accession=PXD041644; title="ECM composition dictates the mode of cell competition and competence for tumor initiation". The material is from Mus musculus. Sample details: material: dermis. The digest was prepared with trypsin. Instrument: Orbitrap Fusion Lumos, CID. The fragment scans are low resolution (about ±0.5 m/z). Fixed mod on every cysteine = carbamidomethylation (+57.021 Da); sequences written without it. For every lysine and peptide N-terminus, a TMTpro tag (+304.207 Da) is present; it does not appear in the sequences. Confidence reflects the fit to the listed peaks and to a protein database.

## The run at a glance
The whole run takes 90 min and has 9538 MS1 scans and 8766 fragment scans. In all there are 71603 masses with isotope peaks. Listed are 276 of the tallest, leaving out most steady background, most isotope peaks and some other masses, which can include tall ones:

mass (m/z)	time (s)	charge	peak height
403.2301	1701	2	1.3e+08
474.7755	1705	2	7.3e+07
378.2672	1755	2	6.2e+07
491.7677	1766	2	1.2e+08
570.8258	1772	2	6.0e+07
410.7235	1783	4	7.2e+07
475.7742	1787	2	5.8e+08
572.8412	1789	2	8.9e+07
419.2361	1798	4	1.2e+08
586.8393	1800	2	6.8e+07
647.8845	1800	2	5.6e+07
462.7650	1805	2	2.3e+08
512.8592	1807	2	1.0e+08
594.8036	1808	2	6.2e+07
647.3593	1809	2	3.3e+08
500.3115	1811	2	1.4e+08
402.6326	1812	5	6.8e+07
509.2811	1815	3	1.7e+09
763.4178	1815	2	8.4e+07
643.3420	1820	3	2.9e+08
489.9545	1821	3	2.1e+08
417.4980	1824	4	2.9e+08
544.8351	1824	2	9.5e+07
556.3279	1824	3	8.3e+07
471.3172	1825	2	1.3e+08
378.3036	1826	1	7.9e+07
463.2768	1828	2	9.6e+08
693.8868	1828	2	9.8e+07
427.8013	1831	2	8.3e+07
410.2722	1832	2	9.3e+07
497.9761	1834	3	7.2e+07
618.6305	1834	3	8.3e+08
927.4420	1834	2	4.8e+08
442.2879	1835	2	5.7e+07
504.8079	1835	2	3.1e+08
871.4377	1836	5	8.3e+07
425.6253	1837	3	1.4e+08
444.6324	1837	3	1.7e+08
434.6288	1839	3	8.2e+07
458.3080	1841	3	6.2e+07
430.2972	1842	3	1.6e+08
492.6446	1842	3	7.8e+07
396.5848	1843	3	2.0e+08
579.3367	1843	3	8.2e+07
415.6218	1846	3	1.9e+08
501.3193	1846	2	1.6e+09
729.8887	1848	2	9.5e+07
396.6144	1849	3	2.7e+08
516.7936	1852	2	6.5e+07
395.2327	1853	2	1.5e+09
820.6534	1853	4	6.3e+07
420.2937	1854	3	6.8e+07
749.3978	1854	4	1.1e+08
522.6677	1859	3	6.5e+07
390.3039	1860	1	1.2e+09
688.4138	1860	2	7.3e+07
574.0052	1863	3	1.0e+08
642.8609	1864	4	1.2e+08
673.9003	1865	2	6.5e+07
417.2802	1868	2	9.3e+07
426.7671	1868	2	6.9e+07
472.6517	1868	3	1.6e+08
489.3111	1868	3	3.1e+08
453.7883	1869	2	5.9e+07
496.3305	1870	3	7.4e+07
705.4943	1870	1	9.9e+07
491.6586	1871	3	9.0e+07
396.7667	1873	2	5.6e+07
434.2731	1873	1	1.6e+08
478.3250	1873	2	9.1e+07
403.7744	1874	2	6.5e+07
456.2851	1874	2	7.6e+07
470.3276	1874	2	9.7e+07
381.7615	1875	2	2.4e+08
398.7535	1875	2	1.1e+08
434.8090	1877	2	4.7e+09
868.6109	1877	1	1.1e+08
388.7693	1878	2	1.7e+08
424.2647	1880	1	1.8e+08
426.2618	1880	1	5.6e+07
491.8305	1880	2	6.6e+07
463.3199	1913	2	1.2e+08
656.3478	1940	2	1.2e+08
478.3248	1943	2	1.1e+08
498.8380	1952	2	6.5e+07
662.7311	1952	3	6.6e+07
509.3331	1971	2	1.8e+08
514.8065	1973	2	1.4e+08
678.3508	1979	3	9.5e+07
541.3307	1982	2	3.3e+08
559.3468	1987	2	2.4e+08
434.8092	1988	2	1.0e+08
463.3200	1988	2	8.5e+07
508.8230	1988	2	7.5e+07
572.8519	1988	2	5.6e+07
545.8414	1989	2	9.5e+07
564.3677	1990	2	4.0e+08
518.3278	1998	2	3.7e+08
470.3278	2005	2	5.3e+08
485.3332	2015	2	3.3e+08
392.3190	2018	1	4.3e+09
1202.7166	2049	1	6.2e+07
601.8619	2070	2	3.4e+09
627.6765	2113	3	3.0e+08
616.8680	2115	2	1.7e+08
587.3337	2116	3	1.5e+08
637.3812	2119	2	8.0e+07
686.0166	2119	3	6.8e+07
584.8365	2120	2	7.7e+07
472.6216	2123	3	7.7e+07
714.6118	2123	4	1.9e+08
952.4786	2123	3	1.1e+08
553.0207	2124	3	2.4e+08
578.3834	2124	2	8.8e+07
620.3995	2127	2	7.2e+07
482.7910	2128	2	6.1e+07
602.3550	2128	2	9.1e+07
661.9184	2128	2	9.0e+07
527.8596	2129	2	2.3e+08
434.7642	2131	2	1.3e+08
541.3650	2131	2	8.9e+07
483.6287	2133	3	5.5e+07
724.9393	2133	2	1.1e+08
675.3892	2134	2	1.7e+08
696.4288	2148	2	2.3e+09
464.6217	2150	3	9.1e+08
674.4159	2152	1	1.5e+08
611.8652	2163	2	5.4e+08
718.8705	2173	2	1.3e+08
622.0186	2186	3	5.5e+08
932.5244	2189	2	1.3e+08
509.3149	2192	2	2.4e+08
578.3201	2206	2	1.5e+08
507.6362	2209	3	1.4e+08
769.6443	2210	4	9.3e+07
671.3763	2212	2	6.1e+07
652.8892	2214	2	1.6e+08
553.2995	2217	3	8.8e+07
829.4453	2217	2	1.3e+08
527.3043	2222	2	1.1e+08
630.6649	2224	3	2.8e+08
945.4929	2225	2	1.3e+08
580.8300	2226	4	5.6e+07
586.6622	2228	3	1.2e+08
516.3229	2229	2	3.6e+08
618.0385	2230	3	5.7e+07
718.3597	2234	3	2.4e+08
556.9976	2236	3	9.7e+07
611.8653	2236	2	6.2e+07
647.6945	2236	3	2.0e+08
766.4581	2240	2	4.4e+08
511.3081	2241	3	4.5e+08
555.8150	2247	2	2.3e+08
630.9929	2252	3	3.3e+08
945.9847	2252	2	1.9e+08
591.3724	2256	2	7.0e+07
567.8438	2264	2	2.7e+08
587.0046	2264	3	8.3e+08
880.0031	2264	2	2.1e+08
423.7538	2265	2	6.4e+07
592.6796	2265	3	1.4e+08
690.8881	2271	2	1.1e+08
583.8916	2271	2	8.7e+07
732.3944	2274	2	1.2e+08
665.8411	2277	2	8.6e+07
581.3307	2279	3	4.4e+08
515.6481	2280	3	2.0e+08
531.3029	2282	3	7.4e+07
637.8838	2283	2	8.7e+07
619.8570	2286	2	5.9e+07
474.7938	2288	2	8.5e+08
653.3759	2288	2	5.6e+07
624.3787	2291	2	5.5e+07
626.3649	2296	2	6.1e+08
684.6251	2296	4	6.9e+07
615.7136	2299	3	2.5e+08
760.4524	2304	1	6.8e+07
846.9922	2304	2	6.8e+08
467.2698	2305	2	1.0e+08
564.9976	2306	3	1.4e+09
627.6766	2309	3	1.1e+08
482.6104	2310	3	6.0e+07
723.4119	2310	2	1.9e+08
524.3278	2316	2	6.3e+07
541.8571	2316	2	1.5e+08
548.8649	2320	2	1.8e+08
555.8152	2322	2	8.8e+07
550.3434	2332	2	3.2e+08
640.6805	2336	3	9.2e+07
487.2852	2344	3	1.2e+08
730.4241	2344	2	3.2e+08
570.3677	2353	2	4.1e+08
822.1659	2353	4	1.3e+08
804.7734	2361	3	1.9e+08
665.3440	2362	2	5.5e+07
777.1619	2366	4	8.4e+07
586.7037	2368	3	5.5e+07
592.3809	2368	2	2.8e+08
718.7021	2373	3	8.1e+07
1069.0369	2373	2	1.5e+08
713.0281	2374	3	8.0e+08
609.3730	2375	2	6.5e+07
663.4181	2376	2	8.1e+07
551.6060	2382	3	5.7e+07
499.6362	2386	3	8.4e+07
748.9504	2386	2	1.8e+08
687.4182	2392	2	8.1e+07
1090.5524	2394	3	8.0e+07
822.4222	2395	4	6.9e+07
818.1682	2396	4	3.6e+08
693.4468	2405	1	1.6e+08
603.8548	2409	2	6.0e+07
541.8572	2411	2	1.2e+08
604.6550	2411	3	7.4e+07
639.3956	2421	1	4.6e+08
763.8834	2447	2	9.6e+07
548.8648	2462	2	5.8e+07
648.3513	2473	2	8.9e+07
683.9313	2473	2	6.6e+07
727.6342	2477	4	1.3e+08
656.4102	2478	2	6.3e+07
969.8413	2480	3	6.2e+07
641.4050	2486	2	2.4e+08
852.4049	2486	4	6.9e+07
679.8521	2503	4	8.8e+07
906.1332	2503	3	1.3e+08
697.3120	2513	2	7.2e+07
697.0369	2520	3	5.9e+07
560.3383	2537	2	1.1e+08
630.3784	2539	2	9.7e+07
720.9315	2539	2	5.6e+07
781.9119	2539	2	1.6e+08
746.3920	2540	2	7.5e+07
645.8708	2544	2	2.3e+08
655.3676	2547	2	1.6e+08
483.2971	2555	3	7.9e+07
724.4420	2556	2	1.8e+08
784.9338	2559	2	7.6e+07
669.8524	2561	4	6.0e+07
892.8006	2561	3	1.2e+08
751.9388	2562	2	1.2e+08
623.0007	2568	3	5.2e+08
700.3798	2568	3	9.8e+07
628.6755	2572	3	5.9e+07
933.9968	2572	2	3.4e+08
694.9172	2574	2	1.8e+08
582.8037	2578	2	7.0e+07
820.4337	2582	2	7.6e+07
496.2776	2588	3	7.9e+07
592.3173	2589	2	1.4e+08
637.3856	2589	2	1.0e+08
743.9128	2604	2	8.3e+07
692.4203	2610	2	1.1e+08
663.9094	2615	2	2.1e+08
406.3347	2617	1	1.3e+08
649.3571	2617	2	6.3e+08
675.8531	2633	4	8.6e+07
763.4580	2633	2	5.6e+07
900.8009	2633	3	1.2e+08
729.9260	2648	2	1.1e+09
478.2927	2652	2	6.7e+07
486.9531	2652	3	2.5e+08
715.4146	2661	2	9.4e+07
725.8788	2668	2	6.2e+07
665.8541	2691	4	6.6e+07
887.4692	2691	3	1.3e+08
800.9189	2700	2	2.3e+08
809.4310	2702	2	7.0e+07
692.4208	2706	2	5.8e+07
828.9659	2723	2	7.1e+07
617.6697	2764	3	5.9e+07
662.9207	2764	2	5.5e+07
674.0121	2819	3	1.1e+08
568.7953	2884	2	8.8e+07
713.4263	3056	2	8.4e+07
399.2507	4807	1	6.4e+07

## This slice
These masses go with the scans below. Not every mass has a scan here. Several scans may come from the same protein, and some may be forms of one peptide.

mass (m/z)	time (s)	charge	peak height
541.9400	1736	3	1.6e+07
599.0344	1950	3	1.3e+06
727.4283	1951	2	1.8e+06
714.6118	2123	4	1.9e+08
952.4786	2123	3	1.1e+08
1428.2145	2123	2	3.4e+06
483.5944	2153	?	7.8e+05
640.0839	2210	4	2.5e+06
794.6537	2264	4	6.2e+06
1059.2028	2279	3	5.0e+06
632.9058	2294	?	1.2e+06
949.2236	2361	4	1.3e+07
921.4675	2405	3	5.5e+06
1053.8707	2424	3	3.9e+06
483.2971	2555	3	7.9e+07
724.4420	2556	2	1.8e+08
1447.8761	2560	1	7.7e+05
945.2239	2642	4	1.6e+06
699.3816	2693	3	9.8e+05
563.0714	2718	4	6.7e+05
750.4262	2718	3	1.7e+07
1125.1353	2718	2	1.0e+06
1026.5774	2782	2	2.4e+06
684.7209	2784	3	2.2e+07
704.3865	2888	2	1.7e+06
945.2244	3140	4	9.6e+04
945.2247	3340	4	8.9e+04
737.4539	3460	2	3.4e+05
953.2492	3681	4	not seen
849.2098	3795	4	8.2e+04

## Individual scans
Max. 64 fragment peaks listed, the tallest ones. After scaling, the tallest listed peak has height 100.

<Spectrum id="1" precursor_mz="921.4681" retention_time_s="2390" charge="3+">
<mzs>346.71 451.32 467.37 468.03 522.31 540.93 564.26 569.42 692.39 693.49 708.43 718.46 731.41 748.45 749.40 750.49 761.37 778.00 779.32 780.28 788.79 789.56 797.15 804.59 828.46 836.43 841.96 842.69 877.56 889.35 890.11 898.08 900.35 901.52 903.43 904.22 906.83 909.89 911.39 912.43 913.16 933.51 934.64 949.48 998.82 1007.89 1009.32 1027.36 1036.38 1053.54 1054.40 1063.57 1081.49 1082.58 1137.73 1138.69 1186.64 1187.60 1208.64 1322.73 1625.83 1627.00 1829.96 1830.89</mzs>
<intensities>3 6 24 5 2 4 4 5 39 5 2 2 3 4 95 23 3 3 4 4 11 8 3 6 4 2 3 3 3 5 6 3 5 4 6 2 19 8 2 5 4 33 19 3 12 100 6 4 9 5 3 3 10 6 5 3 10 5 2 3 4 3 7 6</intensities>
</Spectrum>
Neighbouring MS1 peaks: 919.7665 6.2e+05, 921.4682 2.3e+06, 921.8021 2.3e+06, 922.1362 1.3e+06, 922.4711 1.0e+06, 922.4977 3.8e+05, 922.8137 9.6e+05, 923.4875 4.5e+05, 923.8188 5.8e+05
Proposed peptide: GSDGQP(ox)GPP(ox)GPP(ox)GTAGFPGSP(ox)GAK
Probability: 40%
Other possibilities: GSDGQPGP(ox)P(ox)GPP(ox)GTAGFPGSP(ox)GAK [20%]
Protein: Collagen alpha-1(III) chain (Col3a1, P08121), if the peptide is right
Annotated peaks (top candidate): 346.71 y4(2+), 451.32 y1, 467.37 y7(2+), 522.31 y2, 540.93 y8(2+), 564.26 b3, 569.42 y9(2+), 692.39 y4, 693.49 y4+i, 718.46 b13-H2O(2+), 749.40 b5, 750.49 b5+i, 761.37 y5-H2O, 778.00 b14(2+), 779.32 y5, 788.79 y14(2+), 804.59 b15-H2O(2+), 836.43 y6, 841.96 b16(2+), 906.83 b17-H2O(2+) or b17-NH3(2+), 933.51 y7, 934.64 y7+i, 998.82 y19-H2O(2+) or y19-NH3(2+), 1007.89 y19(2+), 1036.38 b20(2+), 1063.57 y8-NH3, 1137.73 y9, 1138.69 y9+i, 1186.64 b10, 1187.60 b10+i, 1208.64 y10, 1625.83 b15, 1627.00 b15+i, 1829.96 b17, 1830.89 b17+i

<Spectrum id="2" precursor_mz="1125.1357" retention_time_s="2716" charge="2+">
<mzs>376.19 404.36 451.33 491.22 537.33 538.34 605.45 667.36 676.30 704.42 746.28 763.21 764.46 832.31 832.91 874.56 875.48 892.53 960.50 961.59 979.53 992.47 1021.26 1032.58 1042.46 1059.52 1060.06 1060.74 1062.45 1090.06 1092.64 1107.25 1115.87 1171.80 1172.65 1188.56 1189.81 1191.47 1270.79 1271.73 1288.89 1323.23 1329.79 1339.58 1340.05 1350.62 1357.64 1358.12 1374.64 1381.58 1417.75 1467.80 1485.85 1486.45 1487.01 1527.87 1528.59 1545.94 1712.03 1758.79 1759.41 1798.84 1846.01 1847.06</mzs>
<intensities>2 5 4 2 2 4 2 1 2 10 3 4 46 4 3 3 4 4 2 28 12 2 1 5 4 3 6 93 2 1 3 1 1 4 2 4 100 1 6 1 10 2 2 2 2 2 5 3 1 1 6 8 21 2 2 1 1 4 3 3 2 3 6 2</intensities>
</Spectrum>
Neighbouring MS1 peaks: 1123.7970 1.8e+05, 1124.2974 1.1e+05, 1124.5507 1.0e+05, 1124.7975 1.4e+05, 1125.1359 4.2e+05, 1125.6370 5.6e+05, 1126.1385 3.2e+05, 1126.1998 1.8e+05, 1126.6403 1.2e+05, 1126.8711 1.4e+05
Proposed peptide: VSGGVQEVPLSQPESK
Probability: 99%
Protein: Collagen alpha-3(VI) chain (Col6a3, E9PWQ3)
Annotated peaks: 404.36 b1, 451.33 y1, 491.22 b2, 538.34 y2, 605.45 b4, 704.42 b5, 764.46 y4, 874.56 y5-H2O, 875.48 y5-NH3, 892.53 y5, 961.59 b7, 979.53 y6, 1032.58 a8, 1042.46 b8-H2O, 1060.74 b8, 1092.64 y7, 1171.80 y8-H2O, 1189.81 y8, 1288.89 y9, 1357.64 b11, 1417.75 y10, 1467.80 b12-H2O, 1485.85 b12, 1527.87 y11-H2O, 1545.94 y11, 1712.03 b14, 1798.84 b15, 1846.01 y15, 1847.06 y15+i

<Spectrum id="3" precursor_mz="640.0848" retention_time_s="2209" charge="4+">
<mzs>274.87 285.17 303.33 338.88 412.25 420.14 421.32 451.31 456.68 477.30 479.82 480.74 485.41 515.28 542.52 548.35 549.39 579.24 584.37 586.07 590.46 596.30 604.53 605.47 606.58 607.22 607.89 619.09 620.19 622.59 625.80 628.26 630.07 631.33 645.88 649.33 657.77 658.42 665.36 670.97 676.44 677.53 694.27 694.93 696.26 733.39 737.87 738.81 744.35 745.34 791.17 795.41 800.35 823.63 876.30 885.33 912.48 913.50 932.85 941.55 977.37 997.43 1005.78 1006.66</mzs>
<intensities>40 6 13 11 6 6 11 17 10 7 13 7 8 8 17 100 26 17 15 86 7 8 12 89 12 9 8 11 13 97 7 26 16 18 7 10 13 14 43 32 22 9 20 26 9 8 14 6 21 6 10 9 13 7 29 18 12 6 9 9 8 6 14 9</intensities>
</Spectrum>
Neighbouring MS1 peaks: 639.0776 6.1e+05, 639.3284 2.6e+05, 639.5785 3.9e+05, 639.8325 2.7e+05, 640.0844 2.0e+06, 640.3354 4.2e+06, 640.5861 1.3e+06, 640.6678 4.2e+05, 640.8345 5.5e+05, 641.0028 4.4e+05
Proposed peptide: DGPP(ox)GPAGNSGSP(ox)GNP(ox)GIAGPK
Probability: 65%
Other possibilities: DGP(ox)PGPAGNSGSP(ox)GNP(ox)GIAGPK [5%]
Protein: Collagen alpha-1(III) chain (Col3a1, P08121), if the peptide is right
Annotated peaks (top candidate): 274.87 y2(2+), 303.33 y3(2+), 338.88 y4(2+), 420.14 b1, 451.31 y1, 477.30 b2, 548.35 y2, 549.39 y2+i, 586.07 b10(2+), 605.47 y3, 606.58 y3+i, 622.59 y10(2+), 657.77 b12(2+), 676.44 y4, 677.53 y4+i, 737.87 y13(2+), 744.35 b5, 745.34 b5+i, 795.41 y14(2+), 800.35 b15(2+), 823.63 y15(2+), 912.48 b7, 913.50 b7+i, 941.55 b18(2+) or y7-H2O, 1005.78 b20(2+)

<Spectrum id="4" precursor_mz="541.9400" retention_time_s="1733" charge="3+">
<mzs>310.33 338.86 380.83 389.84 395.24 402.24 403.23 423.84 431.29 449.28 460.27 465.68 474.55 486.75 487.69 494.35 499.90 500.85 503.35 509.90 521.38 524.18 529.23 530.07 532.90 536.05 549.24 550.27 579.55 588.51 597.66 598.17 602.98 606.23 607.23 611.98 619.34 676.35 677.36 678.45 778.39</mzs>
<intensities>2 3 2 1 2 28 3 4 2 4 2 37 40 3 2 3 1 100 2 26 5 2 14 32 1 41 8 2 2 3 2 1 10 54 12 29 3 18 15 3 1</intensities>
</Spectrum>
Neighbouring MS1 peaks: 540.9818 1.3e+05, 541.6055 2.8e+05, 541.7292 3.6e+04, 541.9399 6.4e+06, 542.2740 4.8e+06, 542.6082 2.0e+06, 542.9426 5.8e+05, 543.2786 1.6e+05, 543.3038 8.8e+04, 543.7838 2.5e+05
Proposed peptide: GSP(ox)GGP(ox)GTAGFP(ox)GGR
Probability: 70%
Protein: Collagen alpha-1(III) chain (Col3a1, P08121), if the peptide is right
Annotated peaks: 402.24 y4, 403.23 y4+i, 423.84 b7(2+), 431.29 b2-H2O, 449.28 b2, 474.55 b8(2+) or y10(2+), 494.35 y11-H2O(2+), 500.85 b9-H2O(2+), 509.90 b9(2+), 529.23 b10-H2O(2+), 536.05 precursor-H2O(3+), 549.24 y5, 550.27 y5+i, 588.51 y13(2+), 602.98 b11-H2O(2+), 606.23 y6, 607.23 y6+i, 611.98 b11(2+), 619.34 b4, 676.35 b5, 778.39 y8

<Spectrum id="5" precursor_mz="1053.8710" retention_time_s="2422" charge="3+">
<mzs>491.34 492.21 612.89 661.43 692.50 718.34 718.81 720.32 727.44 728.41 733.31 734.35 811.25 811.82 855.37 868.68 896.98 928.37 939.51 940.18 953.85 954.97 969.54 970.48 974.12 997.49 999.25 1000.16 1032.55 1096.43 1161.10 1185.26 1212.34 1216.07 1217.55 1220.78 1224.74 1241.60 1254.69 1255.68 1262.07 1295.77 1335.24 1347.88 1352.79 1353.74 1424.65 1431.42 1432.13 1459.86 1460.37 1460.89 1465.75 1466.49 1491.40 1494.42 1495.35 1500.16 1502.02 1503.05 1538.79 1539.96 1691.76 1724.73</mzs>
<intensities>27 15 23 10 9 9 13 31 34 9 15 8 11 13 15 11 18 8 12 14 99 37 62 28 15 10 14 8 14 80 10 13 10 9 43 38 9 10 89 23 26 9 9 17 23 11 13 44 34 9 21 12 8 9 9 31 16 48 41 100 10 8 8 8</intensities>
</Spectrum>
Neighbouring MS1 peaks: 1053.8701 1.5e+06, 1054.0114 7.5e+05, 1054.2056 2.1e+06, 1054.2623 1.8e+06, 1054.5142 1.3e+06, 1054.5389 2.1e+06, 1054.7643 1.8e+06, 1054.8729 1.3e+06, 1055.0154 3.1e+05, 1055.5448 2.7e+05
Proposed peptide: GETGAP(ox)GLKGENGLP(ox)GDNGAP(ox)GPMGPR
Probability: 30%
Protein: Collagen alpha-1(III) chain (Col3a1, P08121), if the peptide is right
Annotated peaks: 491.34 b2, 692.50 a5, 720.32 b5, 727.44 y7, 728.41 y7+i, 855.37 y9, 868.68 b12(2+), 896.98 b13(2+), 953.85 b14(2+), 969.54 y10, 970.48 y10+i, 1096.43 b17(2+), 1217.55 b20(2+), 1220.78 y22(2+), 1254.69 y13, 1255.68 y13+i, 1335.24 y25(2+), 1424.65 y15, 1538.79 y16, 1539.96 y16+i, 1724.73 y18

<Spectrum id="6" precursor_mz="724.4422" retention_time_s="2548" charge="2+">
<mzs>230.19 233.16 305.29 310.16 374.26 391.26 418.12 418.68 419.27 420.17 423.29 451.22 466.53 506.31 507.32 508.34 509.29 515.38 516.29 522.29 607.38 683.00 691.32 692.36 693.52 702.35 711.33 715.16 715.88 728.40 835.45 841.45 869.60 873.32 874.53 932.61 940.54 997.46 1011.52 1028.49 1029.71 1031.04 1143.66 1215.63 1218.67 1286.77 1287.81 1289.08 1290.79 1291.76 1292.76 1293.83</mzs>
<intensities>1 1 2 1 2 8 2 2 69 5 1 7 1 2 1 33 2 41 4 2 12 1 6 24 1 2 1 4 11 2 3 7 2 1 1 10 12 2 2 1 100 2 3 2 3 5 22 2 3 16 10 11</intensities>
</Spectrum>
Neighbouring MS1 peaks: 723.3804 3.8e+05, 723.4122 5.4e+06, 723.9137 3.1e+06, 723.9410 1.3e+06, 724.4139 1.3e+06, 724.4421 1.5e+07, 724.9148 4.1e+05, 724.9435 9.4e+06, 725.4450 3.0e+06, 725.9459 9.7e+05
Proposed peptide: NPPDIVGK
Probability: 99%
Protein: Myelin protein P0 (Mpz, P27573)
Annotated peaks: 391.26 a1, 419.27 b1, 420.17 b1+i, 451.22 y1, 508.34 y2, 509.29 y2+i, 515.38 y7(2+), 516.29 b2, 607.38 y3, 711.33 b4-NH3, 728.40 b4, 835.45 y5, 841.45 b5, 932.61 y6, 940.54 b6, 997.46 b7, 1029.71 y7

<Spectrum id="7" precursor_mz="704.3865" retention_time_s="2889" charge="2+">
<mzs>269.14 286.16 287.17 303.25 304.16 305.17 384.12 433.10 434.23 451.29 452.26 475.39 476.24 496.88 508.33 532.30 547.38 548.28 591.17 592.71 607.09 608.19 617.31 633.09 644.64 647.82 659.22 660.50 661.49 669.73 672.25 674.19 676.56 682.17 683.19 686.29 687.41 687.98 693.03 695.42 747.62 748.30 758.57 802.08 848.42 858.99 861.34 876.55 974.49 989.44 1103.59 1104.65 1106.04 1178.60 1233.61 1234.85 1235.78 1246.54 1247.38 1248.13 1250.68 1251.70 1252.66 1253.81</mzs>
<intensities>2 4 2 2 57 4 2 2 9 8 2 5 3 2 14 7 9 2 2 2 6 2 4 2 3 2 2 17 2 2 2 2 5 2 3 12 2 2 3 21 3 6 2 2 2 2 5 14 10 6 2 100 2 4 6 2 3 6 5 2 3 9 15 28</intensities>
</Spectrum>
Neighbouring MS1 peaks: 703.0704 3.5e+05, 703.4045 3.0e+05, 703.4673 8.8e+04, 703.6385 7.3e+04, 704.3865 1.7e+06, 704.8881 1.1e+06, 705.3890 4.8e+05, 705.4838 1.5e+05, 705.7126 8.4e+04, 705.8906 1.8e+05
Proposed peptide: ELISELDER
Probability: 99%
Protein: Serine protease inhibitor A3K (Serpina3k, P07759)
Annotated peaks: 286.16 y2-H2O, 304.16 y2, 434.23 b1, 532.30 y4, 547.38 b2, 548.28 b2+i, 660.50 b3, 661.49 b3+i, 695.42 precursor-H2O(2+), 748.30 y6, 861.34 y7, 876.55 b5, 974.49 y8, 989.44 b6, 1104.65 b7, 1233.61 b8

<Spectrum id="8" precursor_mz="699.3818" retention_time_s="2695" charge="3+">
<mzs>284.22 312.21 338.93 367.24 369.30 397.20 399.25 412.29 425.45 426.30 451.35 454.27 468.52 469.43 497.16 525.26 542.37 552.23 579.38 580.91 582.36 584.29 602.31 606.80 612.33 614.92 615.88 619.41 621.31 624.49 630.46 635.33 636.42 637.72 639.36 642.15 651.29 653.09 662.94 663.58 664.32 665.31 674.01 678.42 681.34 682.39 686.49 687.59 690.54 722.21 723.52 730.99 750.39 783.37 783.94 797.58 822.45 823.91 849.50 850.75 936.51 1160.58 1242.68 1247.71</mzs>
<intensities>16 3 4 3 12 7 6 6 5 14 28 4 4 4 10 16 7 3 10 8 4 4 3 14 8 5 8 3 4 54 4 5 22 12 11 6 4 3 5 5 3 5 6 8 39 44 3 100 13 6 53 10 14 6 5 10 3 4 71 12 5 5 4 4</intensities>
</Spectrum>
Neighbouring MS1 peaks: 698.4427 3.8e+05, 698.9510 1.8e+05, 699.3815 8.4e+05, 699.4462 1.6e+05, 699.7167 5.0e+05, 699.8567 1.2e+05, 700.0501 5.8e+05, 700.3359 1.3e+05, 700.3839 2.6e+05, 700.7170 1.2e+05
Proposed peptide: GCEVVPDVNVSGQK
Probability: 99%
Protein: Fermitin family homolog 3 (Fermt3, Q8K1B8)
Annotated peaks: 451.35 y1, 579.38 y2, 580.91 b8(2+), 619.41 y3-NH3, 624.49 y9(2+), 636.42 y3, 637.72 b9(2+), 651.29 b3, 674.01 y10(2+), 678.42 b10-H2O(2+), 687.59 b10(2+), 723.52 y4 or y11(2+), 730.99 b11(2+), 750.39 b4, 822.45 y5, 849.50 b5, 936.51 y6, 1160.58 b8, 1247.71 y9

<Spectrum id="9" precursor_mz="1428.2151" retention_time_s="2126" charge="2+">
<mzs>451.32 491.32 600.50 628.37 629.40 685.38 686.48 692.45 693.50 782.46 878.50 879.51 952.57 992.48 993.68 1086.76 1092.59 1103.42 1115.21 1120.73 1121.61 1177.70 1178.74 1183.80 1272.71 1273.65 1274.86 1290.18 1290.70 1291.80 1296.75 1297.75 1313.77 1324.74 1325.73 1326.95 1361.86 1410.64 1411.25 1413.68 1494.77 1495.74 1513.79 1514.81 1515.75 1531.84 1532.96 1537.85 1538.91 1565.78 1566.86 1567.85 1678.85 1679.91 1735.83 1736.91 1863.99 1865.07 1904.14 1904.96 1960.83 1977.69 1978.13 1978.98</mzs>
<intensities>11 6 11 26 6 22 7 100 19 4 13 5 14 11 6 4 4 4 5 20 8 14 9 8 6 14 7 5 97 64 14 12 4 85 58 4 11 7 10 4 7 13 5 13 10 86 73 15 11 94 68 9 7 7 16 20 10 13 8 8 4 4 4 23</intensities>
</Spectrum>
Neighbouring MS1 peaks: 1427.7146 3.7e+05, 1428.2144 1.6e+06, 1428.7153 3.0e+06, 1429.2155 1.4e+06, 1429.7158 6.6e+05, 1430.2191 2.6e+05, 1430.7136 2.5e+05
Proposed peptide: GEHGPP(ox)GPAGFP(ox)GAP(ox)GQNGEP(ox)GAK
Probability: 70%
Protein: Collagen alpha-1(III) chain (Col3a1, P08121), if the peptide is right
Annotated peaks: 451.32 y1, 491.32 b2, 600.50 a3, 628.37 b3, 629.40 b3+i, 685.38 b4, 686.48 b4+i, 692.45 y4, 693.50 y4+i, 782.46 b5, 878.50 y6, 879.51 y6+i, 952.57 b7, 992.48 y7, 993.68 y7+i, 1092.59 a9, 1120.73 y8 or b9, 1177.70 y9 or b10, 1272.71 y10-H2O, 1273.65 y10-NH3, 1290.70 y10, 1291.80 y10+i, 1296.75 a11, 1324.74 b11, 1325.73 b11+i, 1361.86 y11, 1494.77 b13, 1513.79 y13-H2O, 1514.81 y13-NH3, 1515.75 y13-NH3+i, 1531.84 y13, 1532.96 y13+i, 1537.85 a14, 1565.78 b14, 1566.86 b14+i, 1735.83 b16 or y15, 1863.99 b17, 1865.07 b17+i, 1904.14 y17, 1904.96 y17+i, 1978.13 b18

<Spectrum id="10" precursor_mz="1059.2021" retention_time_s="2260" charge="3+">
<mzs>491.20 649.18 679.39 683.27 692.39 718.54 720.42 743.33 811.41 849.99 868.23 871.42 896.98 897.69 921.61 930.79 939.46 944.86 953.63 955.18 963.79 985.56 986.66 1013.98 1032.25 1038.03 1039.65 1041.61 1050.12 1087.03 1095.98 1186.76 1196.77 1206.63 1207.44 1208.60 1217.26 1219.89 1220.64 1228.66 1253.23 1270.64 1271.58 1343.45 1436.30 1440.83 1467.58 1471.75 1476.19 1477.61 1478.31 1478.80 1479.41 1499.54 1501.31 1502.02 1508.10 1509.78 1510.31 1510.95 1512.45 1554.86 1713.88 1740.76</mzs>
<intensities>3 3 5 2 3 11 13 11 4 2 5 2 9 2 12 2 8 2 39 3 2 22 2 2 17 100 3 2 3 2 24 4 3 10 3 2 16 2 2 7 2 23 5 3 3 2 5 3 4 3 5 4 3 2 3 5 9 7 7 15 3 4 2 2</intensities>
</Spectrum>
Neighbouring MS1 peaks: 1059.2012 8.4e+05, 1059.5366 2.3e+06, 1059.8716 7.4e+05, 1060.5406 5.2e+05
Proposed peptide: GETGAP(ox)GLKGENGLP(ox)GDNGAP(ox)GPM(ox)GPR
Probability: 30%
Other possibilities: GETGAP(ox)GLKGENGLP(ox)GDNGAP(ox)GP(ox)MGPR [20%]; GETGAP(ox)GLKGENGLP(ox)GDNGAP(ox)GPMGP(ox)R [20%]
Protein: Collagen alpha-1(III) chain (Col3a1, P08121), if the peptide is right
Annotated peaks (top candidate): 491.20 b2, 718.54 b9(2+), 720.42 b5, 743.33 y7, 871.42 y9, 896.98 b13(2+), 953.63 b14(2+), 985.56 y10, 986.66 y10+i, 1095.98 b17(2+), 1217.26 b20(2+), 1228.66 y22(2+), 1270.64 y13, 1271.58 y13+i, 1343.45 y25(2+), 1440.83 y15, 1501.31 b26(2+), 1554.86 y16, 1740.76 y18

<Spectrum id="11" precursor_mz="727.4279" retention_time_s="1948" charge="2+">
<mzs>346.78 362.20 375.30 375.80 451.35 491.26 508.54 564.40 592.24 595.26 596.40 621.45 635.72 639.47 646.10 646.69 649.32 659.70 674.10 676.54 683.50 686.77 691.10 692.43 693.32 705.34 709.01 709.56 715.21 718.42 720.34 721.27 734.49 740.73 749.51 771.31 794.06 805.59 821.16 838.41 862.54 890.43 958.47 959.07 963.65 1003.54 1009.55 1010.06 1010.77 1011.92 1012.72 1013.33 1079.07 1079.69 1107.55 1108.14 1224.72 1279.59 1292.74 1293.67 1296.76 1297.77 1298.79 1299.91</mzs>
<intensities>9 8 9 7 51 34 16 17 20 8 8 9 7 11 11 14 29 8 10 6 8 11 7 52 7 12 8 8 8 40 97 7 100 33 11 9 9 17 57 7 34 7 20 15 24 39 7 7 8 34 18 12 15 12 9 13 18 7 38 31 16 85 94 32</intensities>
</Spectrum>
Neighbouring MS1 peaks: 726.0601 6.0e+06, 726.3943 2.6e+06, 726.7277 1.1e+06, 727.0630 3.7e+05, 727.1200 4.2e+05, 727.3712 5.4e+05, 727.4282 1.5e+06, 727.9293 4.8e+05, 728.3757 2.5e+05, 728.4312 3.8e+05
Proposed peptide: GETGAP(ox)GLK
Probability: 90%
Protein: Collagen alpha-1(III) chain (Col3a1, P08121)
Annotated peaks: 362.20 b1, 451.35 y1, 491.26 b2, 564.40 y2, 592.24 b3, 621.45 y3, 649.32 b4, 718.42 precursor-H2O(2+), 720.34 b5, 721.27 b5+i, 734.49 y4, 805.59 y5, 862.54 y6, 890.43 b7, 963.65 y7, 1003.54 b8

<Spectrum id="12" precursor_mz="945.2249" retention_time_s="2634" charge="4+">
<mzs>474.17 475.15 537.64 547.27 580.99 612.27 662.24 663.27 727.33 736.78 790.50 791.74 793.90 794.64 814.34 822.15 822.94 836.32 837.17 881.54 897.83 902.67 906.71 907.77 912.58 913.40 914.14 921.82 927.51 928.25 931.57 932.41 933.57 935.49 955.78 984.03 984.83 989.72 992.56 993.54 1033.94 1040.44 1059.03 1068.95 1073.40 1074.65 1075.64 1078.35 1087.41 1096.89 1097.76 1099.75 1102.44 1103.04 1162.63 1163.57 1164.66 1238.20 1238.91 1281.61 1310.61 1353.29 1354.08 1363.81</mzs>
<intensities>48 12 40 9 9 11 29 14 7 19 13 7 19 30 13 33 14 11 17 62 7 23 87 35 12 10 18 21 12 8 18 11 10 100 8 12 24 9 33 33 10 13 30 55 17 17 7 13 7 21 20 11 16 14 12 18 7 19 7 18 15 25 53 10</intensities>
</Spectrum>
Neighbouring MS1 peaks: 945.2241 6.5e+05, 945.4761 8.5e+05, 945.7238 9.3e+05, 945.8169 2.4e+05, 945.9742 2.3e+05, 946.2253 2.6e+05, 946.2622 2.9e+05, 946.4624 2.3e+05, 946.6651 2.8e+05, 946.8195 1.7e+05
Proposed peptide: GGAGPP(ox)GPEGGKGPAGPP(ox)GPP(ox)GASGSP(ox)GLQGMP(ox)GER
Probability: 30%
Protein: Collagen alpha-1(III) chain (Col3a1, P08121), if the peptide is right
Annotated peaks: 474.17 y4, 475.15 y4+i, 547.27 b4, 580.99 y11(2+), 662.24 y6, 663.27 y6+i, 790.50 y7, 793.90 b12(2+), 814.34 b7, 822.15 y17(2+) or b13(2+), 897.83 y19-H2O(2+), 906.71 b15(2+) or y19(2+), 935.49 b16(2+), 955.78 y20(2+), 984.03 y21(2+), 1040.44 b9, 1068.95 b19(2+), 1073.40 y10, 1087.41 y24-H2O(2+), 1096.89 y24(2+) or y33(3+), 1281.61 b24(2+), 1353.29 b26(2+)

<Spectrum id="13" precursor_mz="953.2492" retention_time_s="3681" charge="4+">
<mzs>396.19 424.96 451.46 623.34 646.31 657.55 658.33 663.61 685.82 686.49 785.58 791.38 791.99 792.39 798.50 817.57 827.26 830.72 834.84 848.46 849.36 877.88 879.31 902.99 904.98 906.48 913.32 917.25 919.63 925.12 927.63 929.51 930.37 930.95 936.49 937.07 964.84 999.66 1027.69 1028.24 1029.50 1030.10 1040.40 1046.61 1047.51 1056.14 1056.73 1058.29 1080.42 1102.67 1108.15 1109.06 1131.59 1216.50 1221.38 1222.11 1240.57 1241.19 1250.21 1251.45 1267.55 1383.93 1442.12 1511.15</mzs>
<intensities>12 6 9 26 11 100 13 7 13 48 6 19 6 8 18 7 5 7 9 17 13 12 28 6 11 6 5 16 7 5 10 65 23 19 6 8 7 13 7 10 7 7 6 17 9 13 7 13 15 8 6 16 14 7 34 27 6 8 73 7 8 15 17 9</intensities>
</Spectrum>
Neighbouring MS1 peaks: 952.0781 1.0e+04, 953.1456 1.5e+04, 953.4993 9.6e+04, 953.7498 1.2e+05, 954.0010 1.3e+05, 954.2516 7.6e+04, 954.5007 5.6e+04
Proposed peptide: GGP(ox)GGP(ox)GLP(ox)GPAGKNGETGPQGPP(ox)GPTGPAGDK
Probability: 60%
Protein: Collagen alpha-1(III) chain (Col3a1, P08121), if the peptide is right
Annotated peaks: 396.19 y5(2+), 424.96 y6(2+), 451.46 y1, 623.34 y3, 646.31 b5, 657.55 y11(2+), 685.82 y12(2+), 791.38 y5, 798.50 y14(2+) or b7-H2O, 848.46 y6, 877.88 y16(2+), 879.31 b14(2+), 929.51 b8, 930.37 b8+i, 1027.69 y19(2+), 1046.61 y8, 1047.51 y8+i, 1108.15 b19(2+), 1131.59 y31(3+), 1216.50 y10, 1267.55 b12

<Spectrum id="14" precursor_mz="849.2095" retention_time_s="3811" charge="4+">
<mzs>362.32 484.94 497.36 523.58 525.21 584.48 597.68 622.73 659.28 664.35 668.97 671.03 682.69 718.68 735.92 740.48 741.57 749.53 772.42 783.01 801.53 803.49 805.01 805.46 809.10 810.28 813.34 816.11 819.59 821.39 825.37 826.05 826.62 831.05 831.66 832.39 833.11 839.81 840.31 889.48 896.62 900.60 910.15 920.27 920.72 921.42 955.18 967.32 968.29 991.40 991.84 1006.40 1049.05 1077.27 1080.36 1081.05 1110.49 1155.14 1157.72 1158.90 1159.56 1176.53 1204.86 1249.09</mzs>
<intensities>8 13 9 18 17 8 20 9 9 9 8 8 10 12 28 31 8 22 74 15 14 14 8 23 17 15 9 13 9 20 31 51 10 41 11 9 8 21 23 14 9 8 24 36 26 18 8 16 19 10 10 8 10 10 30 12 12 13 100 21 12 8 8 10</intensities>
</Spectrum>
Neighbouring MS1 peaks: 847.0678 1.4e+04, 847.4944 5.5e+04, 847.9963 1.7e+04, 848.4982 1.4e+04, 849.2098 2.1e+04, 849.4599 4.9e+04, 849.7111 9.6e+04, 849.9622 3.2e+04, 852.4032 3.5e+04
Proposed peptide: none found

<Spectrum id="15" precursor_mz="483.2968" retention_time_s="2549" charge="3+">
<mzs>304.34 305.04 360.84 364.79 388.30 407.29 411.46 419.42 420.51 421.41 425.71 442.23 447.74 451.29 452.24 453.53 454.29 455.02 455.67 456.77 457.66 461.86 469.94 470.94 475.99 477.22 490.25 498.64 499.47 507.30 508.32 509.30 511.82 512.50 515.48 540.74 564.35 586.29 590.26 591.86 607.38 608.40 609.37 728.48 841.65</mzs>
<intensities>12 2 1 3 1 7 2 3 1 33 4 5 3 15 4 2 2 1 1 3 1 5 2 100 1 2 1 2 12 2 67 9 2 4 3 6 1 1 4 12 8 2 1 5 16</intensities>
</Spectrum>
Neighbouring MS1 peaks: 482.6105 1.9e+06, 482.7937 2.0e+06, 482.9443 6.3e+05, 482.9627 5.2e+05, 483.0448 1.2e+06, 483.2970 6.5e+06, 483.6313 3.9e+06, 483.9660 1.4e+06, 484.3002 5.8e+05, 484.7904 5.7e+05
Same neutral mass as scan 6, in a different charge state and at about the same time. Recurring here: that scan's b1, b4, b5, y1, y2, y3 and y7(2+).
Proposed peptide: NPPDIVGK
Probability: 99%
Protein: Myelin protein P0 (Mpz, P27573)
Annotated peaks: 304.34 y3(2+), 364.79 b4(2+), 419.42 b1, 420.51 b1+i, 421.41 b5(2+), 451.29 y1, 452.24 y1+i, 461.86 b6-H2O(2+), 470.94 b6(2+), 499.47 b7(2+), 508.32 y2, 509.30 y2+i, 515.48 y7(2+), 607.38 y3, 608.40 y3+i, 728.48 b4, 841.65 b5

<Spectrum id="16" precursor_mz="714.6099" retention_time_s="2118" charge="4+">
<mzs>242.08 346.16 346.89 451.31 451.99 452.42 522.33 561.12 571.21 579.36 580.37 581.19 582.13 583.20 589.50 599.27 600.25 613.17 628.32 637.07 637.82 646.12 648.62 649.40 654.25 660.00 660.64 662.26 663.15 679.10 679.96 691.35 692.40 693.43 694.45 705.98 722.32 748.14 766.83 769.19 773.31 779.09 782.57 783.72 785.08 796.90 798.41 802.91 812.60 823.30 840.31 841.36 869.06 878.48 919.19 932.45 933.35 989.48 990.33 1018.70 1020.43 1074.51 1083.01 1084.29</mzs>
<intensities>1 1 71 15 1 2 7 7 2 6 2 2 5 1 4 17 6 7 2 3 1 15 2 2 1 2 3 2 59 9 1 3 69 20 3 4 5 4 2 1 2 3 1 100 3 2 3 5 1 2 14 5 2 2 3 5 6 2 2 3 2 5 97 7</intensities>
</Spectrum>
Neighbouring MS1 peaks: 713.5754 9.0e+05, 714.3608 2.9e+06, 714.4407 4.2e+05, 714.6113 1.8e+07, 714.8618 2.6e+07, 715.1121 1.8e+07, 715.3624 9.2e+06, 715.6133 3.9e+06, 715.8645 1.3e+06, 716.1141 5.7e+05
Proposed peptide: GEHGPP(ox)GPAGFP(ox)GAP(ox)GQNGEP(ox)GAK
Probability: 60%
Other possibilities: GEHGP(ox)PGPAGFP(ox)GAP(ox)GQNGEP(ox)GAK [5%]
Protein: Collagen alpha-1(III) chain (Col3a1, P08121), if the peptide is right
Annotated peaks (top candidate): 346.89 y4(2+), 451.31 y1, 522.33 y2, 579.36 y3, 580.37 y3+i, 646.12 y10(2+), 663.15 b11(2+), 692.40 y4, 693.43 y4+i, 748.14 b13(2+), 783.72 b14(2+), 840.31 y14(2+) or b15(2+), 932.45 b17(2+), 989.48 b18(2+)

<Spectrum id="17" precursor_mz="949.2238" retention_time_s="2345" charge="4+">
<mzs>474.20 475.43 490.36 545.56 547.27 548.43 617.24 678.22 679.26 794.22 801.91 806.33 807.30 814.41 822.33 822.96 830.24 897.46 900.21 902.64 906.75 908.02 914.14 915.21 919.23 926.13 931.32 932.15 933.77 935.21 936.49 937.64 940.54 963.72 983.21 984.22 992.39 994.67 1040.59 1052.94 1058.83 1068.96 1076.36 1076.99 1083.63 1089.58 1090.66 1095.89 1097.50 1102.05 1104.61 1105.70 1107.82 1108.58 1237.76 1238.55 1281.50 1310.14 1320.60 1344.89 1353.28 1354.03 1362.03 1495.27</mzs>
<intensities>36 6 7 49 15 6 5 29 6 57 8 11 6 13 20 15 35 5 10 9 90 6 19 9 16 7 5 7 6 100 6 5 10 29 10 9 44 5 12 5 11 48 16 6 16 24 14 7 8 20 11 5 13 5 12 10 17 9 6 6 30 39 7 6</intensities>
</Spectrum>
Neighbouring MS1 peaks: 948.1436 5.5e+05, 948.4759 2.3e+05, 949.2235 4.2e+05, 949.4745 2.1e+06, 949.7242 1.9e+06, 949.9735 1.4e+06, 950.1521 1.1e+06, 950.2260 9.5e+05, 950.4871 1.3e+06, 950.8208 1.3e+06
Proposed peptide: GGAGPP(ox)GPEGGKGPAGP(ox)PGPP(ox)GASGSP(ox)GLQGM(ox)P(ox)GER
Probability: 35%
Other possibilities: GGAGP(ox)PGPEGGKGPAGPP(ox)GPP(ox)GASGSP(ox)GLQGM(ox)P(ox)GER [35%]
Protein: Collagen alpha-1(III) chain (Col3a1, P08121), if the peptide is right
Annotated peaks (top candidate): 474.20 y4, 490.36 b3, 545.56 y10(2+), 547.27 b4, 548.43 b4+i, 617.24 y12(2+), 678.22 y6, 679.26 y6+i, 794.22 b12(2+), 806.33 y7, 807.30 y7+i, 814.41 b7, 822.33 b13(2+), 906.75 y19(2+) or b15(2+), 935.21 b16(2+), 963.72 y20(2+), 992.39 y21(2+), 1040.59 b9, 1068.96 b19(2+), 1076.36 y23(2+), 1089.58 y10, 1090.66 y10+i, 1097.50 b10, 1104.61 y24(2+), 1237.76 b23(2+), 1281.50 b24(2+), 1310.14 b25(2+), 1353.28 b26(2+)

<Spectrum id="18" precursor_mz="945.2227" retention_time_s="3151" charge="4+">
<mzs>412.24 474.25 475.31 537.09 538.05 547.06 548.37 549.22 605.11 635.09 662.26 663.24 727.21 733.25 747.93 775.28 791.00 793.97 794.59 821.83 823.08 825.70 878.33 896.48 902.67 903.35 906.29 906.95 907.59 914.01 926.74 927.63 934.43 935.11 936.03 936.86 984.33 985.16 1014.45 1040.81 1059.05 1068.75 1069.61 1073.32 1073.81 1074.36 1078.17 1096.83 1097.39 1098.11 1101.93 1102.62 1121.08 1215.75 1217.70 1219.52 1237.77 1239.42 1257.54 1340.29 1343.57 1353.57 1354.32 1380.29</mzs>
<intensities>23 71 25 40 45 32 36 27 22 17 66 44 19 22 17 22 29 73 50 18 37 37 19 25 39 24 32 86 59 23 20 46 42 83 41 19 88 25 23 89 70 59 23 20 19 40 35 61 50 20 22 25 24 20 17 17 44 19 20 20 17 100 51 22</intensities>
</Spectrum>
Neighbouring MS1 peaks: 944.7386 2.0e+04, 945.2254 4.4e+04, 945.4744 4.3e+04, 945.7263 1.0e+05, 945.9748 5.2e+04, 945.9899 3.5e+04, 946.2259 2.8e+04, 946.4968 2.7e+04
Proposed peptide: GGAGPP(ox)GPEGGKGPAGPP(ox)GPP(ox)GASGSP(ox)GLQGMP(ox)GER
Probability: 35%
Protein: Collagen alpha-1(III) chain (Col3a1, P08121), if the peptide is right
Annotated peaks: 474.25 y4, 475.31 y4+i, 605.11 y5, 662.26 y6, 793.97 b12(2+), 821.83 y17(2+), 903.35 y8, 906.95 y19(2+), 935.11 b16(2+), 984.33 y21(2+), 1068.75 b19(2+), 1073.32 y10, 1078.17 y32(3+), 1096.83 y24(2+), 1217.70 y12, 1237.77 b23(2+), 1353.57 b26(2+)

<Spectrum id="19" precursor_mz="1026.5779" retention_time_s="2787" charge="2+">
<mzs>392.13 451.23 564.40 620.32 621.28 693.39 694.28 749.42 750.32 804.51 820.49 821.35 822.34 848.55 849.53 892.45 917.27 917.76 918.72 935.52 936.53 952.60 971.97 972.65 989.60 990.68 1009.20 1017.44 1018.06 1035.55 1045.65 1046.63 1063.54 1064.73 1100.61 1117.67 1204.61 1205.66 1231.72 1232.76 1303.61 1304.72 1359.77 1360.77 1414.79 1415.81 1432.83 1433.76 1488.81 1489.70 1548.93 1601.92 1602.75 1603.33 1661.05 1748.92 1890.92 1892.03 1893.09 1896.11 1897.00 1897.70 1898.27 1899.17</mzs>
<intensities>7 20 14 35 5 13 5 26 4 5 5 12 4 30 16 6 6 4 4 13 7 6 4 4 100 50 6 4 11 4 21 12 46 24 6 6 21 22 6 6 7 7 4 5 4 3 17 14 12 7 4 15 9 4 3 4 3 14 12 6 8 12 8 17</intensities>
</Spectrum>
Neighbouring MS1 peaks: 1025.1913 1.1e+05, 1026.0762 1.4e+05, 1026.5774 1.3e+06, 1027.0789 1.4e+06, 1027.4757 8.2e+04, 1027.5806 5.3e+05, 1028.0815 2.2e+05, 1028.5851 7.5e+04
Proposed peptide: SLDEVSQPAQELK
Probability: 99%
Protein: Collagen alpha-3(VI) chain (Col6a3, E9PWQ3)
Annotated peaks: 392.13 b1, 451.23 y1, 564.40 y2, 620.32 b3, 621.28 b3+i, 693.39 y3, 694.28 y3+i, 749.42 b4, 750.32 b4+i, 804.51 y4-NH3, 820.49 a5, 821.35 y4, 822.34 y4+i, 848.55 b5, 849.53 b5+i, 892.45 y5, 935.52 b6, 936.53 b6+i, 972.65 y6-NH3, 989.60 y6, 990.68 y6+i, 1035.55 a7, 1045.65 b7-H2O, 1063.54 b7, 1064.73 b7+i, 1100.61 y7-NH3, 1117.67 y7, 1204.61 y8, 1231.72 b9, 1232.76 b9+i, 1303.61 y9, 1304.72 y9+i, 1359.77 b10, 1360.77 b10+i, 1414.79 y10-H2O, 1432.83 y10, 1433.76 y10+i, 1488.81 b11, 1489.70 b11+i, 1601.92 b12, 1602.75 b12+i, 1661.05 y12

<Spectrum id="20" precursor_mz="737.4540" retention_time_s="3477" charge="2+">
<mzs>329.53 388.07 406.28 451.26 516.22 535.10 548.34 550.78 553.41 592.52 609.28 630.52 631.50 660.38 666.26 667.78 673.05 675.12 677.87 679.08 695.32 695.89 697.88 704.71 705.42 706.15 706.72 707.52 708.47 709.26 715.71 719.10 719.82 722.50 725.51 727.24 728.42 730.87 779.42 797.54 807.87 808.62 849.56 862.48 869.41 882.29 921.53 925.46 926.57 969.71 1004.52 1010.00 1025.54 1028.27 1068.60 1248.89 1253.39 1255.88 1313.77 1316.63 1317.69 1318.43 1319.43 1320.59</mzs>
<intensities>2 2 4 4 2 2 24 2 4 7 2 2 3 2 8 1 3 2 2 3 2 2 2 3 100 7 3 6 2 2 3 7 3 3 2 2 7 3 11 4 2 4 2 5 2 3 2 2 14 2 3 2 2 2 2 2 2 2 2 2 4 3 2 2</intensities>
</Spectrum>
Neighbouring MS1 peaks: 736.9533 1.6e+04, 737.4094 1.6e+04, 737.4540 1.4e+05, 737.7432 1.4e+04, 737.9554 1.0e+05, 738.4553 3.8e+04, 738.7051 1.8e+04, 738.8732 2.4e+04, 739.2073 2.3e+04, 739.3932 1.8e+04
Proposed peptide: TFLLM(ox)PK
Probability: 99%
Protein: Equilibrative nucleobase transporter 1 (Slc43a3, A2AVZ9)
Annotated peaks: 406.28 b1, 451.26 y1, 548.34 y2, 553.41 b2, 666.26 b3, 695.32 y3, 728.42 precursor-H2O(2+), 779.42 b4, 808.62 y4, 921.53 y5, 926.57 b5

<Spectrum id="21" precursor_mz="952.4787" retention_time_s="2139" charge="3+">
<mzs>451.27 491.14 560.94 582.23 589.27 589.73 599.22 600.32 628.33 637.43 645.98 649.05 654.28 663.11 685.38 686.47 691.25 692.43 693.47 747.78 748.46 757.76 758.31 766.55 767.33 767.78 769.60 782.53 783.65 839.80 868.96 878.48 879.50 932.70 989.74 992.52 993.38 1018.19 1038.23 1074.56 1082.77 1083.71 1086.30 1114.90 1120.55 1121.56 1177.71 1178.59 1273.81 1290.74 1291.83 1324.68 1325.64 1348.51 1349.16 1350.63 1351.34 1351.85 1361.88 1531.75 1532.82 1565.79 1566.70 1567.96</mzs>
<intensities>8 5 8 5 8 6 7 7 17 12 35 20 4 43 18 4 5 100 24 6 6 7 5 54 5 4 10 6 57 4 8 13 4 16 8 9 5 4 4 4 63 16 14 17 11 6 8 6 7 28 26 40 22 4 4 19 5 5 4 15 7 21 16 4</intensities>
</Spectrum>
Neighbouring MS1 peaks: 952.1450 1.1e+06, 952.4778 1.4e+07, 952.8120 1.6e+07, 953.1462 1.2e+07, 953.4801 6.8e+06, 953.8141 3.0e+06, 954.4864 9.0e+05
Proposed peptide: GEHGPP(ox)GPAGFP(ox)GAP(ox)GQNGEP(ox)GAK
Probability: 65%
Other possibilities: GEHGPPGP(ox)AGFP(ox)GAP(ox)GQNGEP(ox)GAK [5%]
Protein: Collagen alpha-1(III) chain (Col3a1, P08121), if the peptide is right
Annotated peaks (top candidate): 451.27 y1, 491.14 b2, 560.94 b9(2+) or y8(2+), 628.33 b3, 645.98 y10(2+), 663.11 b11(2+), 685.38 b4, 686.47 b4+i, 692.43 y4, 693.47 y4+i, 747.78 b13(2+), 766.55 y13(2+), 782.53 b5, 783.65 b14(2+), 878.48 y6, 879.50 y6+i, 932.70 b17(2+), 989.74 b18(2+), 992.52 y7, 993.38 y7+i, 1018.19 b19(2+), 1082.77 b20(2+), 1086.30 y20(2+), 1114.90 y21(2+), 1120.55 y8 or b9, 1177.71 y9, 1178.59 y9+i, 1290.74 y10, 1291.83 y10+i, 1324.68 b11, 1325.64 b11+i, 1531.75 y13, 1532.82 y13+i, 1565.79 b14, 1566.70 b14+i

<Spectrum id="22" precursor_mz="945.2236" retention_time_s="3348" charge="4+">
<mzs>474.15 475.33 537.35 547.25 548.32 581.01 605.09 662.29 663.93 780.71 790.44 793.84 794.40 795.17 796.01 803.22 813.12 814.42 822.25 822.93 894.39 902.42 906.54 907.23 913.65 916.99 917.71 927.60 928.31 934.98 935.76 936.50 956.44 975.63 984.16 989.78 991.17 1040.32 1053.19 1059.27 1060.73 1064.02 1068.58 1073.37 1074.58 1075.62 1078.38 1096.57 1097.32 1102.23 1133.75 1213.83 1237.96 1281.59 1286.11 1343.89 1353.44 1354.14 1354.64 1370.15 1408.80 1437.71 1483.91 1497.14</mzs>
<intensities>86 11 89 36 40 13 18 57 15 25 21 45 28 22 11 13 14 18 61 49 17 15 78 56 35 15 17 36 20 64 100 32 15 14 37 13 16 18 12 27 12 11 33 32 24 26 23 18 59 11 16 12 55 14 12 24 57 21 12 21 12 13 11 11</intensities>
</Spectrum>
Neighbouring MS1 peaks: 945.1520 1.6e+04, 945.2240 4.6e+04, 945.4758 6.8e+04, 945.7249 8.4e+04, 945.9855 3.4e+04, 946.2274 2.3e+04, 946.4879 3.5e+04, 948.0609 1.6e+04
Proposed peptide: GGAGPP(ox)GPEGGKGPAGPP(ox)GPP(ox)GASGSP(ox)GLQGMP(ox)GER
Probability: 65%
Protein: Collagen alpha-1(III) chain (Col3a1, P08121), if the peptide is right
Annotated peaks: 474.15 y4, 475.33 y4+i, 537.35 y10(2+), 547.25 b4, 605.09 y5, 662.29 y6, 790.44 y7, 793.84 b12(2+), 814.42 b7, 822.93 b13(2+), 907.23 y19(2+), 913.65 y27(3+), 934.98 b16(2+), 984.16 y21(2+), 1040.32 b9 or b18(2+), 1073.37 y10, 1096.57 y24(2+), 1097.32 b10 or y33(3+), 1237.96 b23(2+), 1281.59 b24(2+), 1353.44 b26(2+), 1370.15 y27(2+)

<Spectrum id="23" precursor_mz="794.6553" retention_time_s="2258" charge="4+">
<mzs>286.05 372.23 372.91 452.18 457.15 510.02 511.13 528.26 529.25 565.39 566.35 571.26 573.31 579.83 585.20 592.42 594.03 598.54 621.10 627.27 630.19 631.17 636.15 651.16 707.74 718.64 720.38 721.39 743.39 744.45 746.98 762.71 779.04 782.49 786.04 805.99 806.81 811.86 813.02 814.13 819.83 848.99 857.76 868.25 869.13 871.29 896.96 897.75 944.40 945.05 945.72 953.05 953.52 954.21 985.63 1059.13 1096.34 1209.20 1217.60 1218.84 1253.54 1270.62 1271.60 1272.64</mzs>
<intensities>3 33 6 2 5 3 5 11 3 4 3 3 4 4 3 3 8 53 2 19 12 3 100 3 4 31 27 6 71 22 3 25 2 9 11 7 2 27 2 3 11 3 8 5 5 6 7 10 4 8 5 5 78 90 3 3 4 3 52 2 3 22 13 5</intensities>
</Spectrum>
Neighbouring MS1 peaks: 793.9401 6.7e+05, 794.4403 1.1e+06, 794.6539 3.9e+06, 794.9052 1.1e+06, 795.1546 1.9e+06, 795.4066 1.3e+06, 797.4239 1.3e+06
Proposed peptide: GETGAP(ox)GLKGENGLP(ox)GDNGAP(ox)GPM(ox)GPR
Probability: 40%
Other possibilities: GETGAP(ox)GLKGENGLP(ox)GDNGAP(ox)GP(ox)MGPR [15%]; GETGAP(ox)GLKGENGLP(ox)GDNGAP(ox)GPMGP(ox)R [15%]
Protein: Collagen alpha-1(III) chain (Col3a1, P08121), if the peptide is right
Annotated peaks (top candidate): 372.23 y7(2+), 573.31 y5, 592.42 b3, 627.27 y13-NH3(2+) or y13-H2O(2+), 630.19 y6, 631.17 y6+i, 636.15 y13(2+), 718.64 b9(2+), 720.38 b5, 721.39 b5+i, 743.39 y7, 744.45 y7+i, 746.98 b10(2+), 762.71 y20(3+), 811.86 b11(2+), 819.83 y22(3+), 896.96 b13(2+), 953.52 b14(2+), 1096.34 b17(2+), 1217.60 b20(2+), 1270.62 y13, 1271.60 y13+i

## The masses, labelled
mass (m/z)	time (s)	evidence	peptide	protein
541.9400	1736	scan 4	GSP(ox)GGP(ox)GTAGFP(ox)GGR (uncertain)	Col3a1, if the peptide is right
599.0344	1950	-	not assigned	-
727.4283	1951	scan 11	GETGAP(ox)GLK	Col3a1
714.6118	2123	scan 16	GEHGPP(ox)GPAGFP(ox)GAP(ox)GQNGEP(ox)GAK (uncertain)	Col3a1, if the peptide is right
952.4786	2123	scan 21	GEHGPP(ox)GPAGFP(ox)GAP(ox)GQNGEP(ox)GAK (uncertain)	Col3a1, if the peptide is right
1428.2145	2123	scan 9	GEHGPP(ox)GPAGFP(ox)GAP(ox)GQNGEP(ox)GAK (uncertain)	Col3a1, if the peptide is right
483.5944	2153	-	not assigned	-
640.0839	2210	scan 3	DGPP(ox)GPAGNSGSP(ox)GNP(ox)GIAGPK (uncertain)	Col3a1, if the peptide is right
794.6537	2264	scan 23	GETGAP(ox)GLKGENGLP(ox)GDNGAP(ox)GPM(ox)GPR (only a guess)	Col3a1, if the peptide is right
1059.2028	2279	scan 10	GETGAP(ox)GLKGENGLP(ox)GDNGAP(ox)GPM(ox)GPR (only a guess)	Col3a1, if the peptide is right
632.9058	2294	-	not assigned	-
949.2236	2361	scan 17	GGAGPP(ox)GPEGGKGPAGP(ox)PGPP(ox)GASGSP(ox)GLQGM(ox)P(ox)GER (only a guess)	Col3a1, if the peptide is right
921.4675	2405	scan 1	GSDGQP(ox)GPP(ox)GPP(ox)GTAGFPGSP(ox)GAK (only a guess)	Col3a1, if the peptide is right
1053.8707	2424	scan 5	GETGAP(ox)GLKGENGLP(ox)GDNGAP(ox)GPMGPR (only a guess)	Col3a1, if the peptide is right
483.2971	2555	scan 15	NPPDIVGK	Mpz
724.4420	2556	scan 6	NPPDIVGK	Mpz
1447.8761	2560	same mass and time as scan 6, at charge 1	NPPDIVGK	Mpz
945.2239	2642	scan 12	GGAGPP(ox)GPEGGKGPAGPP(ox)GPP(ox)GASGSP(ox)GLQGMP(ox)GER (only a guess)	Col3a1, if the peptide is right
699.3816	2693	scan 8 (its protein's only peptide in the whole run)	GCEVVPDVNVSGQK	Fermt3 (rests on one peptide)
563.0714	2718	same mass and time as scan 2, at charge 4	VSGGVQEVPLSQPESK	Col6a3
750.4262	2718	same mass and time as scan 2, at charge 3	VSGGVQEVPLSQPESK	Col6a3
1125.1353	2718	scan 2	VSGGVQEVPLSQPESK	Col6a3
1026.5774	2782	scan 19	SLDEVSQPAQELK	Col6a3
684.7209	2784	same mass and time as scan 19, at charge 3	SLDEVSQPAQELK	Col6a3
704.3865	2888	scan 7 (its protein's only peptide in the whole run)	ELISELDER	Serpina3k (rests on one peptide)
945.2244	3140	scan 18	GGAGPP(ox)GPEGGKGPAGPP(ox)GPP(ox)GASGSP(ox)GLQGMP(ox)GER (only a guess)	Col3a1, if the peptide is right
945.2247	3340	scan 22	GGAGPP(ox)GPEGGKGPAGPP(ox)GPP(ox)GASGSP(ox)GLQGMP(ox)GER (uncertain)	Col3a1, if the peptide is right
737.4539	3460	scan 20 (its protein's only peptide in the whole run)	TFLLM(ox)PK	Slc43a3 (rests on one peptide)
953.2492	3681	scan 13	GGP(ox)GGP(ox)GLP(ox)GPAGKNGETGPQGPP(ox)GPTGPAGDK (uncertain)	Col3a1, if the peptide is right
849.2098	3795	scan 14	not assigned	-

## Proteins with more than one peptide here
- Scans 2 and 19: 2 peptides of Collagen alpha-3(VI) chain (Col6a3, E9PWQ3). These scans cover residues 560-572 and 819-834 of its 3284 residues.